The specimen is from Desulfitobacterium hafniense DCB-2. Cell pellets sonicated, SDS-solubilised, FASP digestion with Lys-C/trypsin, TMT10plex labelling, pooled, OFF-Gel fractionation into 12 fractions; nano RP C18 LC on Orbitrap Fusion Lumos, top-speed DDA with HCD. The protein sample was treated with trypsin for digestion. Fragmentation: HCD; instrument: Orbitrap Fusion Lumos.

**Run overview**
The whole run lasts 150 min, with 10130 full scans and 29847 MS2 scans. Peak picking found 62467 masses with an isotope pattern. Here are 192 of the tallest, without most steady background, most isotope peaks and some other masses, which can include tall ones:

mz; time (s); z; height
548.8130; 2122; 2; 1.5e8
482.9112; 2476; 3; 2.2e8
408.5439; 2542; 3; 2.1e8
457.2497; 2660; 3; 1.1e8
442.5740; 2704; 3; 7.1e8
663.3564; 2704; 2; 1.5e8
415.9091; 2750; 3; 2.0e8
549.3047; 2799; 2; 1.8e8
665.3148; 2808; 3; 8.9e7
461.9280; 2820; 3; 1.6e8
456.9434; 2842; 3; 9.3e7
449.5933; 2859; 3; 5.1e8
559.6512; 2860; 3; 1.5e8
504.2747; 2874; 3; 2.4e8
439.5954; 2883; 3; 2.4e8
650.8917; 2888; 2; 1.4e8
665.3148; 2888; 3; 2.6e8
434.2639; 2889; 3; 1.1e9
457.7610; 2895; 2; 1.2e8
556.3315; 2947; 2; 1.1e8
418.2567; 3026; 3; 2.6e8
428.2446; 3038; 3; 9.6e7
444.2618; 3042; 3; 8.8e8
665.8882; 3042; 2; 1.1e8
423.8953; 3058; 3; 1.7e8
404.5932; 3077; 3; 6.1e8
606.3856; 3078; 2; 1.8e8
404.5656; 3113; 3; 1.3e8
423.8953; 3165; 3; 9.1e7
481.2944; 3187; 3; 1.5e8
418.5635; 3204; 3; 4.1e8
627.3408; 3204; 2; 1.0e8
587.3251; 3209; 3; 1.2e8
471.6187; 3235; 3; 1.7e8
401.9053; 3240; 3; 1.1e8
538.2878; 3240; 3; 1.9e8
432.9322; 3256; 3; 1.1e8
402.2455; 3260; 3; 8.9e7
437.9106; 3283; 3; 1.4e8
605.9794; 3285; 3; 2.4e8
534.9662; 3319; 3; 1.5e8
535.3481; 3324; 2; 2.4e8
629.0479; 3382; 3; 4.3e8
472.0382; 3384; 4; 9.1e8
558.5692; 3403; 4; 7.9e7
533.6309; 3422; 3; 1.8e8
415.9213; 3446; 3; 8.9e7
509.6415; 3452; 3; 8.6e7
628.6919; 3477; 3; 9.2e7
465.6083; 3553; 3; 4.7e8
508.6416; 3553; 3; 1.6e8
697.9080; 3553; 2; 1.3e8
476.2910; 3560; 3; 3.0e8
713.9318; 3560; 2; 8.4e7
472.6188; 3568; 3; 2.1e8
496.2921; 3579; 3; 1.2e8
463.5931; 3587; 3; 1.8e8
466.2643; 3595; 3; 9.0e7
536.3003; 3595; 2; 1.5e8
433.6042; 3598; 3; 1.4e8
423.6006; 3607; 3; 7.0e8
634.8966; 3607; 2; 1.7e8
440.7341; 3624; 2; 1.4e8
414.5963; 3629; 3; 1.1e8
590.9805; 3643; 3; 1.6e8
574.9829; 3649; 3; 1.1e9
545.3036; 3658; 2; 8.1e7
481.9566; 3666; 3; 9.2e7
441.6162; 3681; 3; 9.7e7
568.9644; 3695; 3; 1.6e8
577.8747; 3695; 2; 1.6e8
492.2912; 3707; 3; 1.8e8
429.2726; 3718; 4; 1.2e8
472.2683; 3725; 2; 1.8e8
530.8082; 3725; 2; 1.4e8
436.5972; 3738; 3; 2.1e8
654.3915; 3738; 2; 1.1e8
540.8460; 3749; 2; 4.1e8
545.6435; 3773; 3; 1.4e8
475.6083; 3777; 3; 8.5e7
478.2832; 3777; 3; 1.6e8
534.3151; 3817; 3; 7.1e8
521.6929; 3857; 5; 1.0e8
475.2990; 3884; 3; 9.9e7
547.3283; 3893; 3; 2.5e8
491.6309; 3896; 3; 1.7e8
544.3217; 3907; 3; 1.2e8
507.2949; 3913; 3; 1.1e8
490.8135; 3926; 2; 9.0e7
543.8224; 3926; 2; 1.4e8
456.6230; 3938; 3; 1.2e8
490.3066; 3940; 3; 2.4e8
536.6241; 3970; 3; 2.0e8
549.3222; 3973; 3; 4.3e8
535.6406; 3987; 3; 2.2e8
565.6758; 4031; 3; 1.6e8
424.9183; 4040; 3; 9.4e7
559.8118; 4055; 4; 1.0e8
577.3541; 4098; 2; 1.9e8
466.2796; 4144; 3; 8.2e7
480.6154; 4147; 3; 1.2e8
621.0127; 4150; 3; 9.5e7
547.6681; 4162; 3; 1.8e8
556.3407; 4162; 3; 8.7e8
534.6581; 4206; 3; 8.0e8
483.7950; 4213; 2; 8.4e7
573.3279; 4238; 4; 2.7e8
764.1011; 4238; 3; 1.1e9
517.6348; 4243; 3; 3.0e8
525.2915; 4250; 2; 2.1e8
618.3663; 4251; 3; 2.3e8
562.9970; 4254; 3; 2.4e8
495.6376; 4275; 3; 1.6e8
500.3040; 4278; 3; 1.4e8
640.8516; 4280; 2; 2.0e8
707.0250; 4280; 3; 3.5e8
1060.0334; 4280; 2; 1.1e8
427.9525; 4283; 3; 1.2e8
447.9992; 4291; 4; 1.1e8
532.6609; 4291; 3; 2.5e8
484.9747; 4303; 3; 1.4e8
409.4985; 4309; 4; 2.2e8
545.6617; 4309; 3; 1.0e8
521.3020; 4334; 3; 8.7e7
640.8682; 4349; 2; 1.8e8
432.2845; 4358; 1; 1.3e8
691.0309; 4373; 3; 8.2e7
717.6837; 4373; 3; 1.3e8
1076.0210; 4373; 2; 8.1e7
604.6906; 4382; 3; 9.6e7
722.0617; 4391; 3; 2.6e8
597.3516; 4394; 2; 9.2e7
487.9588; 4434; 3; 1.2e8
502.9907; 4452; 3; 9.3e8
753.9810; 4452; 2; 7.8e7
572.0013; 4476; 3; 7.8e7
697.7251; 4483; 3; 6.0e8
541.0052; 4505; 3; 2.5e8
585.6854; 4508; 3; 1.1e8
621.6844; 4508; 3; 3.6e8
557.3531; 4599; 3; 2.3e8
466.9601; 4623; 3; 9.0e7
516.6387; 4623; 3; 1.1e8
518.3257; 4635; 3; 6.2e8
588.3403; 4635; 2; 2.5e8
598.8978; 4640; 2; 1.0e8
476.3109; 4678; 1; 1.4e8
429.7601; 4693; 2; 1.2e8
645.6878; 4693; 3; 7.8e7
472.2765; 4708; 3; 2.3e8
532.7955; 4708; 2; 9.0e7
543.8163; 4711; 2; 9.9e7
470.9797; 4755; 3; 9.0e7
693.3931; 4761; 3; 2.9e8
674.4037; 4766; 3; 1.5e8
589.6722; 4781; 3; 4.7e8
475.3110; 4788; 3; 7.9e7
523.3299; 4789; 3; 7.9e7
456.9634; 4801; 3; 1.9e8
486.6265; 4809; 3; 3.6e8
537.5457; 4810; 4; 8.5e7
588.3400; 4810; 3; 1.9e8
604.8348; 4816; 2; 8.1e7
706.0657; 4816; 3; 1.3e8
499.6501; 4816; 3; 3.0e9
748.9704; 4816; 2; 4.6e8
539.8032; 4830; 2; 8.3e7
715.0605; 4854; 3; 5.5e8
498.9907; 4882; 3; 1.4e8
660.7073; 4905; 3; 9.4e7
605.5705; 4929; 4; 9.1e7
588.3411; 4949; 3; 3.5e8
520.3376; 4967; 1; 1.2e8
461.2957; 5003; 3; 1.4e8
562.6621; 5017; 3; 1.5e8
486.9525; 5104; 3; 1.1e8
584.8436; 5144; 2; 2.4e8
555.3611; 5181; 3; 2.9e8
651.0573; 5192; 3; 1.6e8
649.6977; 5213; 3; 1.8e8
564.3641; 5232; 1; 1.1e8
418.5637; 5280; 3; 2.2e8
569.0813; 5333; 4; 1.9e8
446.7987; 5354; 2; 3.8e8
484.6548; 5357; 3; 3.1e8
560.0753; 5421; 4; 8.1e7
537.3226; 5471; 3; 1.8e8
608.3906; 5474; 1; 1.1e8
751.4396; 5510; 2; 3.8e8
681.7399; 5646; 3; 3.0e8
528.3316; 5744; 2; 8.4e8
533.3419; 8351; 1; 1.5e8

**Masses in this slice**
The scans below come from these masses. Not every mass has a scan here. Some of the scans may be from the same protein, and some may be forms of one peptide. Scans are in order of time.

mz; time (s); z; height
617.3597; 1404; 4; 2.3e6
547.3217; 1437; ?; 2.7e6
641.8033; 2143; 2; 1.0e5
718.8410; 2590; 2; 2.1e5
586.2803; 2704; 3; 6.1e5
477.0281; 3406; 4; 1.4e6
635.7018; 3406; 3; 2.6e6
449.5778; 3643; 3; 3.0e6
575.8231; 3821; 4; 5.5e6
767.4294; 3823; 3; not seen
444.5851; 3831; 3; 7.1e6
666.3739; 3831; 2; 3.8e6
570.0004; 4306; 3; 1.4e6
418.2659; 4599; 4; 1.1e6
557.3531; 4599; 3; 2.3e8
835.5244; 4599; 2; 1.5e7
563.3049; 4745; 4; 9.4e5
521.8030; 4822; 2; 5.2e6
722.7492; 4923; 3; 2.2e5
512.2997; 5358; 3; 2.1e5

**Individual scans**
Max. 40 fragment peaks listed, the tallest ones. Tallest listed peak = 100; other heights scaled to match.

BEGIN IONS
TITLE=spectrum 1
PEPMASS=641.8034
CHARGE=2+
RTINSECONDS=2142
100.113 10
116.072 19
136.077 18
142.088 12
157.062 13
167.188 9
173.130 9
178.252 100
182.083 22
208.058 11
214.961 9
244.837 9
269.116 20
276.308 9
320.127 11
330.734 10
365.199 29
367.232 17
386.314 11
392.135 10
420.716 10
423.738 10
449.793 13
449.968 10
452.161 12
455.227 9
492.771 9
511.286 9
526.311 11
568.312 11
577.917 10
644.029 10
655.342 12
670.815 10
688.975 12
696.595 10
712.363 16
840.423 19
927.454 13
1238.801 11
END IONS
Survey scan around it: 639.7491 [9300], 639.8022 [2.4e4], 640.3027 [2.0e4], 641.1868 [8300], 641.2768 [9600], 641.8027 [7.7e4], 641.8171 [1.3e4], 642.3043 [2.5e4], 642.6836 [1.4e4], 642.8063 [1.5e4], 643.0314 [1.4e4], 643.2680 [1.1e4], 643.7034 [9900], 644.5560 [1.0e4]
Annotated peaks:
m/z 182.083: y1
m/z 269.116: y2
m/z 367.232: b1
m/z 511.286: b3
m/z 568.312: b4
m/z 655.342: b5
m/z 712.363: b6
m/z 840.423: b7
m/z 420.716: b7(2+)
m/z 927.454: b8
m/z 455.227: b8-18(2+)
m/z 136.077: immonium Y
Call: [TMT6plex]-HGSGSGQSSSY
Posterior probability: 99%
From: Hornerin (HRNR, Q86YZ3, Homo sapiens), a common contaminant

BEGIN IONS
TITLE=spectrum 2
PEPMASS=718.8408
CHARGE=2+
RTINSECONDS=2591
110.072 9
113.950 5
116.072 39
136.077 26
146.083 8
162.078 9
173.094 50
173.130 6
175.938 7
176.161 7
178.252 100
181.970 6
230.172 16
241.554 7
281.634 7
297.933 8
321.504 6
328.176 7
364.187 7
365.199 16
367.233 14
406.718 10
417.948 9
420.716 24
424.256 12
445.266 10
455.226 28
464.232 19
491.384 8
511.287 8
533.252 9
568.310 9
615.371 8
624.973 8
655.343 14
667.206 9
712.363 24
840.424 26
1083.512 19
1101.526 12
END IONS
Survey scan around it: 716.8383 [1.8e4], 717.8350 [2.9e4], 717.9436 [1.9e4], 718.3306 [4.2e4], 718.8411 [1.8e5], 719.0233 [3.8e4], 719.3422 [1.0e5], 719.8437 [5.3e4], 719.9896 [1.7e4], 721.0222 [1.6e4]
Compared with scan 1, the neutral mass is about 154.07 Da heavier. Shared peaks include that scan's b1, b3, b4, b5, b6, b7 and b7(2+).
Annotated peaks:
m/z 116.072: y1
m/z 173.094: y2
m/z 367.233: b1
m/z 424.256: b2
m/z 511.287: b3
m/z 568.310: b4
m/z 655.343: b5
m/z 712.363: b6
m/z 840.424: b7
m/z 420.716: b7(2+)
m/z 464.232: b8(2+)
m/z 1101.526: b10
m/z 455.226: b8-18(2+)
m/z 1083.512: b10-18
m/z 110.072: immonium H
m/z 136.077: immonium Y
m/z 230.172: cleaved tag
Call: [TMT6plex]-HGSGSGQSSSYGP
Posterior probability: 99%
From: Hornerin (HRNR, Q86YZ3, Homo sapiens), a common contaminant

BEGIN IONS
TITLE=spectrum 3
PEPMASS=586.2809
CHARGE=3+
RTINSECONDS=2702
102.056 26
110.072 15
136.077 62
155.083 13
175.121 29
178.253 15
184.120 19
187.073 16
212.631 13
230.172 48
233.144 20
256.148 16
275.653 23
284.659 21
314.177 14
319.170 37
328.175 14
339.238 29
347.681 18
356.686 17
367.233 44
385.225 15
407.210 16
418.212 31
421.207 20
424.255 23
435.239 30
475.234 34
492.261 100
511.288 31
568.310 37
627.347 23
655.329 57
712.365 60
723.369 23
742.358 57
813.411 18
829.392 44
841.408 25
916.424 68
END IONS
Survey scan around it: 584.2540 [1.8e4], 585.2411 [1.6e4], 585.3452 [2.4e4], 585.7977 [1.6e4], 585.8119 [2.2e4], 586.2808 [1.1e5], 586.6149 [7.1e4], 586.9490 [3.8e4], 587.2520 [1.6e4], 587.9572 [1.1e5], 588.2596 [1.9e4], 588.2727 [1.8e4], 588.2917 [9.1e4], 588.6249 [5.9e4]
Relative to scan 2, the neutral mass is about 320.15 Da heavier. Shared peaks include scan 2's b1, b2, b3, b4 and b6.
Annotated peaks:
m/z 175.121: y1
m/z 435.239: y3
m/z 492.261: y4
m/z 655.329: y5
m/z 742.358: y6
m/z 829.392: y7
m/z 916.424: y8
m/z 367.233: b1
m/z 184.120: b1(2+)
m/z 424.255: b2
m/z 212.631: b2(2+)
m/z 511.288: b3
m/z 256.148: b3(2+)
m/z 568.310: b4
m/z 284.659: b4(2+)
m/z 328.175: b5(2+)
m/z 712.365: b6
m/z 356.686: b6(2+)
m/z 841.408: b7
m/z 421.207: b7(2+)
m/z 418.212: y3-17
m/z 475.234: y4-17
m/z 275.653: b4-18(2+)
m/z 319.170: b5-18(2+)
m/z 347.681: b6-18(2+)
m/z 339.238: a1
m/z 813.411: a7
m/z 155.083: internal GP
m/z 187.073: internal GQ[Deamidated]
m/z 110.072: immonium H
m/z 136.077: immonium Y
m/z 230.172: cleaved tag
Call: [TMT6plex]-HGSGSGQ[Deamidated]SSSYGPYR
Posterior probability: 99%
From: Hornerin (HRNR, Q86YZ3, Homo sapiens), a common contaminant

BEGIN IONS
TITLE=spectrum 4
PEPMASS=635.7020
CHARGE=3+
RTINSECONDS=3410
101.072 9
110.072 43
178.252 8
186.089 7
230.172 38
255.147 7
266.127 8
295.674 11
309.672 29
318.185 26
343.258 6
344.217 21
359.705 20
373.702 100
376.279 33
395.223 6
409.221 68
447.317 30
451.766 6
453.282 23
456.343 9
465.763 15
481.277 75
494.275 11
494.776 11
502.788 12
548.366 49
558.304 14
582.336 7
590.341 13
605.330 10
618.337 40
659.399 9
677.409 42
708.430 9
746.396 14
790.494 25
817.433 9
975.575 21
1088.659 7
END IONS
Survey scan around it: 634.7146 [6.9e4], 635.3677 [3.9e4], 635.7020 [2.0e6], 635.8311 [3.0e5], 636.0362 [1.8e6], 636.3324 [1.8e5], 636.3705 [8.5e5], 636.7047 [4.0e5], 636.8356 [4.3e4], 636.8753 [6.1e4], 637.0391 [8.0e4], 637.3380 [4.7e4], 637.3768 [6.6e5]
Annotated peaks:
m/z 376.279: y1
m/z 447.317: y2
m/z 548.366: y3
m/z 677.409: y4
m/z 790.494: y5
m/z 975.575: y7
m/z 1088.659: y8
m/z 344.217: b1
m/z 481.277: b2
m/z 618.337: b3
m/z 309.672: b3(2+)
m/z 746.396: b4
m/z 373.702: b4(2+)
m/z 817.433: b5
m/z 409.221: b5(2+)
m/z 465.763: b6(2+)
m/z 494.275: b7(2+)
m/z 558.304: b8(2+)
m/z 659.399: y4-18
m/z 453.282: a2
m/z 590.341: a3
m/z 186.089: internal GQ
m/z 266.127: internal HQ
m/z 101.072: immonium Q
m/z 110.072: immonium H
m/z 230.172: cleaved tag
m/z 494.776: b7(2+) 13C
Call: [TMT6plex]-NHHQALGQLETAK[TMT6plex]
Posterior probability: 99%
From: Integron cassette protein domain-containing protein (Dhaf_3303, B8G2H1)

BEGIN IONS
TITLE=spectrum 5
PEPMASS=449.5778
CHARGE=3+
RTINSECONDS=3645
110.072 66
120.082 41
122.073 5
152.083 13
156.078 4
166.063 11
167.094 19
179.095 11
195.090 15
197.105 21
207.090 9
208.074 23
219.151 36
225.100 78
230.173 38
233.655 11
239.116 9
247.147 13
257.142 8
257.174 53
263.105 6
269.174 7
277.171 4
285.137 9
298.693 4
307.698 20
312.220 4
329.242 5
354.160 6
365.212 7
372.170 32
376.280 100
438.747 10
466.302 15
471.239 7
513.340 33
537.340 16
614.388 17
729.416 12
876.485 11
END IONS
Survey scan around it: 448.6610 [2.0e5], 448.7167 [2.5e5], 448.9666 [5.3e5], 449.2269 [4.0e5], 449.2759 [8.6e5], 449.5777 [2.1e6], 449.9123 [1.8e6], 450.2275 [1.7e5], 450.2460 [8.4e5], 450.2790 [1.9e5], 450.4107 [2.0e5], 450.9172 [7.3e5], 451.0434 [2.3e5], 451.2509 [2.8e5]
Annotated peaks:
m/z 376.280: y1
m/z 513.340: y2
m/z 257.174: y2(2+)
m/z 614.388: y3
m/z 307.698: y3(2+)
m/z 729.416: y4
m/z 365.212: y4(2+)
m/z 876.485: y5
m/z 438.747: y5(2+)
m/z 225.100: b2
m/z 372.170: b3
m/z 471.239: b4
m/z 298.693: y3-18(2+)
m/z 207.090: b2-18
m/z 354.160: b3-18
m/z 197.105: a2
m/z 219.151: internal FV-28
m/z 239.116: internal TH
m/z 247.147: internal FV
m/z 257.142: internal HF-28
m/z 263.105: internal FD
m/z 285.137: internal HF
m/z 110.072: immonium H
m/z 120.082: immonium F
m/z 230.173: cleaved tag
Call: SHFVFDTHK[TMT6plex]
Posterior probability: 99%
From: Anti-sigma factor antagonist (Dhaf_4431, B8FVN4)

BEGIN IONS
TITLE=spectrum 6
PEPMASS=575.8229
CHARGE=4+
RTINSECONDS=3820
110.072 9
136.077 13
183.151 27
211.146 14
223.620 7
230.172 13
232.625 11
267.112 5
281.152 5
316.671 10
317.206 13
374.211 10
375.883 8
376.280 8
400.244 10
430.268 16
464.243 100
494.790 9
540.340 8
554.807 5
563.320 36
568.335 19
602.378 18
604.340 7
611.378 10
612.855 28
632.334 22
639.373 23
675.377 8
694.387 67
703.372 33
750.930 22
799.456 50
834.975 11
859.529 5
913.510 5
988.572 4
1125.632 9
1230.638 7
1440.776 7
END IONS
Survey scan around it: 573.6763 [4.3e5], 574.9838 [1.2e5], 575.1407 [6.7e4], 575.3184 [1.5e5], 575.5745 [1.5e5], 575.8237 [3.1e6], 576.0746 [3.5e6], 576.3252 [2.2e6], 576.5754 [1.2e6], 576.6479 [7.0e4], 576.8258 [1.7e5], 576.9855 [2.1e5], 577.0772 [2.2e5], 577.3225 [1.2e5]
Annotated peaks:
m/z 376.280: y1
m/z 602.378: y3
m/z 859.529: y5
m/z 430.268: y5(2+)
m/z 988.572: y6
m/z 494.790: y6(2+)
m/z 1125.632: y7
m/z 563.320: y7(2+)
m/z 375.883: y7(3+)
m/z 612.855: y8(2+)
m/z 694.387: y9(2+)
m/z 750.930: y10(2+)
m/z 799.456: y11(2+)
m/z 834.975: y12(2+)
m/z 317.206: b1
m/z 464.243: b2
m/z 632.334: b4
m/z 703.372: b5
m/z 913.510: b7
m/z 554.807: y7-17(2+)
m/z 604.340: y8-17(2+)
m/z 400.244: b2-64
m/z 568.335: b4-64
m/z 639.373: b5-64
m/z 675.377: a5
m/z 183.151: internal PI-28
m/z 211.146: internal PI
m/z 267.112: internal HE
m/z 374.211: internal PIY
m/z 110.072: immonium H
m/z 136.077: immonium Y
m/z 230.172: cleaved tag
Call: [TMT6plex]-SM[Oxidation]PAAPIYVHETRPEK[TMT6plex]
Posterior probability: 99%
From: Transcriptional regulator, LysR family (Dhaf_4615, B8FXL5)

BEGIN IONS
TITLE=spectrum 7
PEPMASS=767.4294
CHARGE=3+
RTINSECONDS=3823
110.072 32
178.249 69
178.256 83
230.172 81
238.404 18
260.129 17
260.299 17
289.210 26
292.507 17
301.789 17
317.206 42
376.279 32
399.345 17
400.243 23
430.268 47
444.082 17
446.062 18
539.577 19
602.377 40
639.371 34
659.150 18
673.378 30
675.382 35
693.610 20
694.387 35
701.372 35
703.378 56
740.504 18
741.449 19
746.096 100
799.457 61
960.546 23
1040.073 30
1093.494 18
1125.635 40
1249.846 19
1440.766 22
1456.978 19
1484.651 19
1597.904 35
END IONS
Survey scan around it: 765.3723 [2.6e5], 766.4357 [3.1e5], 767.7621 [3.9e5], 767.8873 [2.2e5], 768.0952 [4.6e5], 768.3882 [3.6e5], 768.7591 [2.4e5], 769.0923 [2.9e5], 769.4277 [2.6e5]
The same neutral mass as scan 6, in a different charge state and at about the same time. Shared peaks include scan 6's b1, b5, y1, y3, y5(2+), y7, y9(2+) and y11(2+).
Annotated peaks:
m/z 376.279: y1
m/z 602.377: y3
m/z 430.268: y5(2+)
m/z 1125.635: y7
m/z 694.387: y9(2+)
m/z 1597.904: y11
m/z 799.457: y11(2+)
m/z 317.206: b1
m/z 703.378: b5
m/z 741.449: y4-17
m/z 400.243: b2-64
m/z 639.371: b5-64
m/z 289.210: a1
m/z 746.096: prec-64(3+)
m/z 110.072: immonium H
m/z 230.172: cleaved tag
Call: [TMT6plex]-SM[Oxidation]PAAPIYVHETRPEK[TMT6plex]
Posterior probability: 90%
From: Transcriptional regulator, LysR family (Dhaf_4615, B8FXL5)

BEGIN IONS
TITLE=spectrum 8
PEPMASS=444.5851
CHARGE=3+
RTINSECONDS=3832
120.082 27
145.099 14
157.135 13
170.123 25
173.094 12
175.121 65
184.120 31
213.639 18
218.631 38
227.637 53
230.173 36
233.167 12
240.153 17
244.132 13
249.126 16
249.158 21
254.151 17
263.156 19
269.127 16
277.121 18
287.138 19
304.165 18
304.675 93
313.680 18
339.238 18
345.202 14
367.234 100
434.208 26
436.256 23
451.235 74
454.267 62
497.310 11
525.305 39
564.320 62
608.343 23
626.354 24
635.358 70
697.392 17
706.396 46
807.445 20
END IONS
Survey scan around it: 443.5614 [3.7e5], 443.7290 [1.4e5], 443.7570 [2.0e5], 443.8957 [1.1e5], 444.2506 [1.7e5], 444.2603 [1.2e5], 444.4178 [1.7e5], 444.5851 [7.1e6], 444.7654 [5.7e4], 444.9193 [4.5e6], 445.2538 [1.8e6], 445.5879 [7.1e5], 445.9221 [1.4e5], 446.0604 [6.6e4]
Annotated peaks:
m/z 175.121: y1
m/z 304.165: y2
m/z 451.235: y3
m/z 564.320: y4
m/z 635.358: y5
m/z 706.396: y6
m/z 807.445: y7
m/z 367.234: b1
m/z 184.120: b1(2+)
m/z 454.267: b2
m/z 227.637: b2(2+)
m/z 525.305: b3
m/z 263.156: b3(2+)
m/z 626.354: b4
m/z 313.680: b4(2+)
m/z 697.392: b5
m/z 287.138: y2-17
m/z 434.208: y3-17
m/z 436.256: b2-18
m/z 218.631: b2-18(2+)
m/z 254.151: b3-18(2+)
m/z 608.343: b4-18
m/z 304.675: b4-18(2+)
m/z 339.238: a1
m/z 497.310: a3
m/z 145.099: internal AT-28
m/z 173.094: internal AT
m/z 244.132: internal ATA
m/z 249.126: internal FE-28
m/z 277.121: internal FE
m/z 120.082: immonium F
m/z 230.173: cleaved tag
Call: [TMT6plex]-HSATAALFER
Posterior probability: 99%
From: UvrABC system protein B (uvrB, B8FYX8)

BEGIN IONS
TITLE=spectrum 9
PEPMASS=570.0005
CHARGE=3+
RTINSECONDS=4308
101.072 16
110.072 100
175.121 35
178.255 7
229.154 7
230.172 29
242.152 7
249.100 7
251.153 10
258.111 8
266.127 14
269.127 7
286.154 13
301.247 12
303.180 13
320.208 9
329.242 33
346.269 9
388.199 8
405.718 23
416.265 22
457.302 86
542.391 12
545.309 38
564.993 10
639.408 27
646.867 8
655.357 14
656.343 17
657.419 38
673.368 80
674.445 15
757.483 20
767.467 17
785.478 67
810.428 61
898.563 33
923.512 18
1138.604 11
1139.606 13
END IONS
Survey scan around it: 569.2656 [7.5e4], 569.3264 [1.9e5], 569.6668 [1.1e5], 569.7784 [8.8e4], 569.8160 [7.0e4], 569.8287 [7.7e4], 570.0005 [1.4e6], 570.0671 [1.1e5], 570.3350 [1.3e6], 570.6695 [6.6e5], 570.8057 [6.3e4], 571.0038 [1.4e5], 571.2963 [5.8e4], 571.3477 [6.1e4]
Annotated peaks:
m/z 175.121: y1
m/z 303.180: y2
m/z 416.265: y3
m/z 545.309: y4
m/z 673.368: y5
m/z 810.428: y6
m/z 405.718: y6(2+)
m/z 923.512: y7
m/z 1138.604: y9
m/z 329.242: b1
m/z 457.302: b2
m/z 657.419: b4
m/z 785.478: b5
m/z 898.563: b6
m/z 646.867: b9(2+)
m/z 286.154: y2-17
m/z 655.357: y5-18
m/z 656.343: y5-17
m/z 639.408: b4-18
m/z 767.467: b5-18
m/z 301.247: a1
m/z 542.391: a3
m/z 757.483: a5
m/z 242.152: internal QI
m/z 251.153: internal LH
m/z 258.111: internal QE
m/z 266.127: internal HQ
m/z 101.072: immonium Q
m/z 110.072: immonium H
m/z 230.172: cleaved tag
m/z 1139.606: y9 13C
Call: [TMT6plex]-VQISQLHQEIQR
Posterior probability: 99%

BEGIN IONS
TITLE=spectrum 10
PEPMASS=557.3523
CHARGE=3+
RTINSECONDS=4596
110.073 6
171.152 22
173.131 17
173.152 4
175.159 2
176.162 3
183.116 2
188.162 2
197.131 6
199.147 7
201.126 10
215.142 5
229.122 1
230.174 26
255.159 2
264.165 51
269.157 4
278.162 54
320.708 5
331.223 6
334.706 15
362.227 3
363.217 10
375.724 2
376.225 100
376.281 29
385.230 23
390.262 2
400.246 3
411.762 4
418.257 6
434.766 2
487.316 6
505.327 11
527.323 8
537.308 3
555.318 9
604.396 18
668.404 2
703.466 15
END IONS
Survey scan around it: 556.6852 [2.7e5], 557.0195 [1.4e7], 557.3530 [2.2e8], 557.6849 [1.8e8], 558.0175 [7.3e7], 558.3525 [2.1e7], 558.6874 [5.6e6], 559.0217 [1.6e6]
Annotated peaks:
m/z 376.281: y1
m/z 505.327: y2
m/z 604.396: y3
m/z 703.466: y4
m/z 331.223: b1
m/z 418.257: b2
m/z 555.318: b3
m/z 278.162: b3(2+)
m/z 668.404: b4
m/z 334.706: b4(2+)
m/z 385.230: b5(2+)
m/z 434.766: b6(2+)
m/z 487.316: y2-18
m/z 400.246: b2-18
m/z 537.308: b3-18
m/z 269.157: b3-18(2+)
m/z 376.225: b5-18(2+)
m/z 390.262: a2
m/z 527.323: a3
m/z 171.152: internal VV-28
m/z 173.131: internal TV-28
m/z 183.116: internal TV-18
m/z 197.131: internal IT-18
m/z 199.147: internal VV
m/z 201.126: internal TV
m/z 215.142: internal IT
m/z 229.122: internal VE
m/z 110.073: immonium H
m/z 230.174: cleaved tag
Call: [TMT6plex]-TSHITVVVVEK[TMT6plex]
Posterior probability: 99%
From: Large ribosomal subunit protein uL22 (rplV, B8G1X1)

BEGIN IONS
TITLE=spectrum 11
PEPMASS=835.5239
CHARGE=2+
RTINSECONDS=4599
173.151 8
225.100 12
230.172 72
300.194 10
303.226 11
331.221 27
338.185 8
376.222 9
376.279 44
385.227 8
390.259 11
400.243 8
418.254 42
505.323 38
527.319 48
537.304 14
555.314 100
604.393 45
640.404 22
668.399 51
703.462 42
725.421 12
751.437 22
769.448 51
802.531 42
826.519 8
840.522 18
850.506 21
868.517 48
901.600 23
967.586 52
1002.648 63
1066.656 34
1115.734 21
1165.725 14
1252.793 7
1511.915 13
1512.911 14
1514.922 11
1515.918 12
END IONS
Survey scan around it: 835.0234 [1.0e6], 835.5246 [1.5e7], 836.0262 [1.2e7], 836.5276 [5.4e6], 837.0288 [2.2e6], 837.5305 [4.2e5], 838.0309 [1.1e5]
Same neutral mass as scan 10, in a different charge state and at about the same time. The peaks in common include that scan's b2, b3, b4, b5(2+), y1, y2, y3 and y4.
Annotated peaks:
m/z 376.279: y1
m/z 505.323: y2
m/z 604.393: y3
m/z 703.462: y4
m/z 802.531: y5
m/z 901.600: y6
m/z 1002.648: y7
m/z 1115.734: y8
m/z 1252.793: y9
m/z 331.221: b1
m/z 418.254: b2
m/z 555.314: b3
m/z 668.399: b4
m/z 769.448: b5
m/z 385.227: b5(2+)
m/z 868.517: b6
m/z 967.586: b7
m/z 1066.656: b8
m/z 1165.725: b9
m/z 400.243: b2-18
m/z 537.304: b3-18
m/z 751.437: b5-18
m/z 376.222: b5-18(2+)
m/z 850.506: b6-18
m/z 303.226: a1
m/z 390.259: a2
m/z 527.319: a3
m/z 640.404: a4
m/z 840.522: a6
m/z 826.519: prec-18(2+)
m/z 225.100: internal SH
m/z 300.194: internal TVV
m/z 338.185: internal SHI
m/z 230.172: cleaved tag
Call: [TMT6plex]-TSHITVVVVEK[TMT6plex]
Posterior probability: 99%
From: Large ribosomal subunit protein uL22 (rplV, B8G1X1)

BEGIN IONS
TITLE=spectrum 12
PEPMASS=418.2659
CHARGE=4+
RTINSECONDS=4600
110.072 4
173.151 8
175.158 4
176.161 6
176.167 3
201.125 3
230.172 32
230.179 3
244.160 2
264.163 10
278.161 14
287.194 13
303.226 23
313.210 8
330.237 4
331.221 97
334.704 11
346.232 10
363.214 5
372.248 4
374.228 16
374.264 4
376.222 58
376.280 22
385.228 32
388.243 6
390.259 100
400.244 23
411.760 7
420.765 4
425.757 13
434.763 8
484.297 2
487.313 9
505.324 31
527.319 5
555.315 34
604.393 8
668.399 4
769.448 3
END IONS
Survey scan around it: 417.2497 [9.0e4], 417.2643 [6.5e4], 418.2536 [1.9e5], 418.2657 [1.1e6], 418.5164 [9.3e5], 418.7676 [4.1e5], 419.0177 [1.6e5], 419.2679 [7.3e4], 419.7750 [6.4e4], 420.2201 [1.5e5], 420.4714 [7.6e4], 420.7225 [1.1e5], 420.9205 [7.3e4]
Same neutral mass as scan 10, in a different charge state and at about the same time. Recurring here: scan 10's b3(2+), b4, b4(2+), b5(2+), b6(2+), y1, y2 and y3.
Annotated peaks:
m/z 376.280: y1
m/z 505.324: y2
m/z 604.393: y3
m/z 331.221: b1
m/z 555.315: b3
m/z 278.161: b3(2+)
m/z 668.399: b4
m/z 334.704: b4(2+)
m/z 769.448: b5
m/z 385.228: b5(2+)
m/z 434.763: b6(2+)
m/z 484.297: b7(2+)
m/z 487.313: y2-18
m/z 244.160: y2-18(2+)
m/z 400.244: b2-18
m/z 376.222: b5-18(2+)
m/z 425.757: b6-18(2+)
m/z 303.226: a1
m/z 390.259: a2
m/z 527.319: a3
m/z 201.125: internal TV
m/z 110.072: immonium H
m/z 230.172: cleaved tag
Call: [TMT6plex]-TSHITVVVVEK[TMT6plex]
Posterior probability: 99%
From: Large ribosomal subunit protein uL22 (rplV, B8G1X1)

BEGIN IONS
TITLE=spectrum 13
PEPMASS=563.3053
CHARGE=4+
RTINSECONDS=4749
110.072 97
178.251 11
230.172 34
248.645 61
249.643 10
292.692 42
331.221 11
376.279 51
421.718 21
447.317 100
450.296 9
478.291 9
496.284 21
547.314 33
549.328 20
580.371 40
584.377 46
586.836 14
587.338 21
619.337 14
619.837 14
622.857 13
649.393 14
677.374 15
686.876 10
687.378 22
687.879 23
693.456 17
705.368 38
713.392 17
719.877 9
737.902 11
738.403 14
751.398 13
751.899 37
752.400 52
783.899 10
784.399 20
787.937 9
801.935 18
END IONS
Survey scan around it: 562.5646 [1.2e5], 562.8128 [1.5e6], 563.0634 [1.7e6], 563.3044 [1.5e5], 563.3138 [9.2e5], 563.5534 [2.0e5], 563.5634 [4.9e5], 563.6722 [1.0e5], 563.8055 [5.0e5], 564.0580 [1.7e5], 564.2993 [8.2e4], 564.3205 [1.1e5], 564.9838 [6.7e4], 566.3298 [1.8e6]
Annotated peaks:
m/z 376.279: y1
m/z 580.371: y3
m/z 693.456: y4
m/z 331.221: b1
m/z 705.368: b5
m/z 421.718: b6(2+)
m/z 677.374: a5
m/z 110.072: immonium H
m/z 230.172: cleaved tag
Call: [TMT6plex]-TGSTEHLFGM[Oxidation]NHLGFK[TMT6plex]
Posterior probability: 75%
Could also be: [TMT6plex]-TGSTEHLFGMNH[Oxidation]LGFK[TMT6plex] 10%
From: protein-glutamate O-methyltransferase (Dhaf_4203, B8FTW8)

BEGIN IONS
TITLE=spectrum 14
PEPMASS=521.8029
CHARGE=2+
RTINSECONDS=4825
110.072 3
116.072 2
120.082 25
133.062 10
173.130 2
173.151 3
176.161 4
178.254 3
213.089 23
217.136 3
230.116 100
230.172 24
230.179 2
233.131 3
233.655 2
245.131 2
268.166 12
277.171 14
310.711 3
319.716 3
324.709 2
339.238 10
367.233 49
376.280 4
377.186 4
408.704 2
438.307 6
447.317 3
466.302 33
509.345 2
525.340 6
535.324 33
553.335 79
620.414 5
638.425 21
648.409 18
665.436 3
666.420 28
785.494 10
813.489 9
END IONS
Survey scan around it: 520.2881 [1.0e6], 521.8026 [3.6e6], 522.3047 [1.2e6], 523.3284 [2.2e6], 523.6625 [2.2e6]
Annotated peaks:
m/z 133.062: y1
m/z 230.116: y2
m/z 377.186: y3
m/z 367.233: b1
m/z 466.302: b2
m/z 553.335: b3
m/z 666.420: b4
m/z 813.489: b5
m/z 213.089: y2-17
m/z 535.324: b3-18
m/z 648.409: b4-18
m/z 324.709: b4-18(2+)
m/z 339.238: a1
m/z 438.307: a2
m/z 525.340: a3
m/z 638.425: a4
m/z 785.494: a5
m/z 217.136: internal FP-28
m/z 245.131: internal FP
m/z 110.072: immonium H
m/z 120.082: immonium F
m/z 230.172: cleaved tag
Call: [TMT6plex]-HVSIFPN
Posterior probability: 99%
From: UvrABC system protein B (uvrB, B8FYX8)

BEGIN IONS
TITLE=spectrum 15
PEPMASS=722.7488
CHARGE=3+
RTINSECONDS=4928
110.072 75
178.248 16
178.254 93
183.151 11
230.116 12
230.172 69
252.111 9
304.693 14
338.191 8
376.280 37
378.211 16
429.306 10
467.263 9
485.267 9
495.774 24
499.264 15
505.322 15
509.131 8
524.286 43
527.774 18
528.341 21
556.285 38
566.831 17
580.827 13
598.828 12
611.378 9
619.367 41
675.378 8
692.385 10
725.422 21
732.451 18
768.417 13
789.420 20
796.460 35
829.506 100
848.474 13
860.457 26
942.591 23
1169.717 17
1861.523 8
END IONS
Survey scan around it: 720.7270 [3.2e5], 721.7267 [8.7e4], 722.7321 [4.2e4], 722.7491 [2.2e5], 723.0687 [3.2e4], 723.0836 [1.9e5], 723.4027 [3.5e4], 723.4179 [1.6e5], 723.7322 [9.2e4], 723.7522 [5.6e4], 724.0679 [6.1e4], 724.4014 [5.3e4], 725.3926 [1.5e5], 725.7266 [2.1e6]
Annotated peaks:
m/z 376.280: y1
m/z 505.322: y2
m/z 619.367: y3
m/z 732.451: y4
m/z 829.506: y5
m/z 942.591: y6
m/z 1169.717: y9
m/z 528.341: b3
m/z 675.378: b4
m/z 789.420: b5
m/z 860.457: b6
m/z 499.264: b7(2+)
m/z 527.774: b8(2+)
m/z 556.285: b9(2+)
m/z 611.378: b4-64
m/z 725.422: b5-64
m/z 796.460: b6-64
m/z 429.306: a2
m/z 252.111: internal HGG
m/z 110.072: immonium H
m/z 230.172: cleaved tag
Call: [TMT6plex]-INAM[Oxidation]NAHGGILPLNEK[TMT6plex]
Posterior probability: 99%
From: RNA binding S1 domain protein (Dhaf_2903, B8FYK3)

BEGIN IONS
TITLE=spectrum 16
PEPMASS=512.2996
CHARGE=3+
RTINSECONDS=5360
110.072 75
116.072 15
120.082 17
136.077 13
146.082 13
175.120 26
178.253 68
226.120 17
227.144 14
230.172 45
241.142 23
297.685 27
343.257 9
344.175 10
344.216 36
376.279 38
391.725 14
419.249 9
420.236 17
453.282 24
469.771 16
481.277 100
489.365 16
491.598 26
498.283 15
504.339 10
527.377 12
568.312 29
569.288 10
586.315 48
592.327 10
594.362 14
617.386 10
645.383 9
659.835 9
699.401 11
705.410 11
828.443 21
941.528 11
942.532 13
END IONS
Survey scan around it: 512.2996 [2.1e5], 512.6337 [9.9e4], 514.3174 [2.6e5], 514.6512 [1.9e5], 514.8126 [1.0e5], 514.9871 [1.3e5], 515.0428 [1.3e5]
Annotated peaks:
m/z 175.120: y1
m/z 586.315: y4
m/z 699.401: y5
m/z 828.443: y6
m/z 941.528: y7
m/z 344.216: b1
m/z 481.277: b2
m/z 241.142: b2(2+)
m/z 594.362: b3
m/z 297.685: b3(2+)
m/z 344.175: y2-17
m/z 569.288: y4-17
m/z 453.282: a2
m/z 226.120: internal PQ
m/z 110.072: immonium H
m/z 230.172: cleaved tag
m/z 942.532: y7 13C
Call: [TMT6plex]-NHLLEIPQWR
Posterior probability: 99%
From: DUF2812 domain-containing protein (Dhaf_1679, B8FPR1)

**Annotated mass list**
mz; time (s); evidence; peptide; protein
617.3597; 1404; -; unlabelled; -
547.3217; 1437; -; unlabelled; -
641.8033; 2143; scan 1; [TMT6plex]-HGSGSGQSSSY; HRNR of Homo sapiens, a contaminant
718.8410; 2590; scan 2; [TMT6plex]-HGSGSGQSSSYGP; HRNR of Homo sapiens, a contaminant
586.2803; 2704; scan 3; [TMT6plex]-HGSGSGQ[Deamidated]SSSYGPYR; HRNR of Homo sapiens, a contaminant
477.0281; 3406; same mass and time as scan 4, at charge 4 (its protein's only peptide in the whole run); [TMT6plex]-NHHQALGQLETAK[TMT6plex]; Integron cassette protein domain-containing protein (B8G2H1) (rests on one peptide)
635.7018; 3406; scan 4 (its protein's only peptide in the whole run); [TMT6plex]-NHHQALGQLETAK[TMT6plex]; Integron cassette protein domain-containing protein (B8G2H1) (rests on one peptide)
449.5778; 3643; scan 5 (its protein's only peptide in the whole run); SHFVFDTHK[TMT6plex]; Anti-sigma factor antagonist (B8FVN4) (rests on one peptide)
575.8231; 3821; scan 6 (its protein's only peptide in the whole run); [TMT6plex]-SM[Oxidation]PAAPIYVHETRPEK[TMT6plex]; Transcriptional regulator, LysR family (B8FXL5) (rests on one peptide)
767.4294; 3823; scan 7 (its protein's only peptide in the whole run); [TMT6plex]-SM[Oxidation]PAAPIYVHETRPEK[TMT6plex]; Transcriptional regulator, LysR family (B8FXL5) (rests on one peptide)
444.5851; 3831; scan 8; [TMT6plex]-HSATAALFER; uvrB
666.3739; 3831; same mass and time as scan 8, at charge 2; [TMT6plex]-HSATAALFER; uvrB
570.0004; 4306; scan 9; [TMT6plex]-VQISQLHQEIQR; -
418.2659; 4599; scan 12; [TMT6plex]-TSHITVVVVEK[TMT6plex]; rplV
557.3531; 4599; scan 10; [TMT6plex]-TSHITVVVVEK[TMT6plex]; rplV
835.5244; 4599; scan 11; [TMT6plex]-TSHITVVVVEK[TMT6plex]; rplV
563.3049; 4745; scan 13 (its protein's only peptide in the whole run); [TMT6plex]-TGSTEHLFGM[Oxidation]NHLGFK[TMT6plex] (site uncertain); protein-glutamate O-methyltransferase (B8FTW8) (rests on one peptide)
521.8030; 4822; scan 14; [TMT6plex]-HVSIFPN; uvrB
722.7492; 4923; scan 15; [TMT6plex]-INAM[Oxidation]NAHGGILPLNEK[TMT6plex]; RNA binding S1 domain protein (B8FYK3)
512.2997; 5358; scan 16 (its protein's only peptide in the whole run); [TMT6plex]-NHLLEIPQWR; DUF2812 domain-containing protein (B8FPR1) (rests on one peptide)

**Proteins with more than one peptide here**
- Scans 1, 2 and 3: 3 peptides of Hornerin (HRNR, Q86YZ3, Homo sapiens), a common contaminant. These scans cover residues 1014-1028 of its 2850 residues.
- Scans 8 and 14: 2 peptides of UvrABC system protein B (uvrB, B8FYX8). These scans cover residues 122-131 and 238-244 of its 683 residues.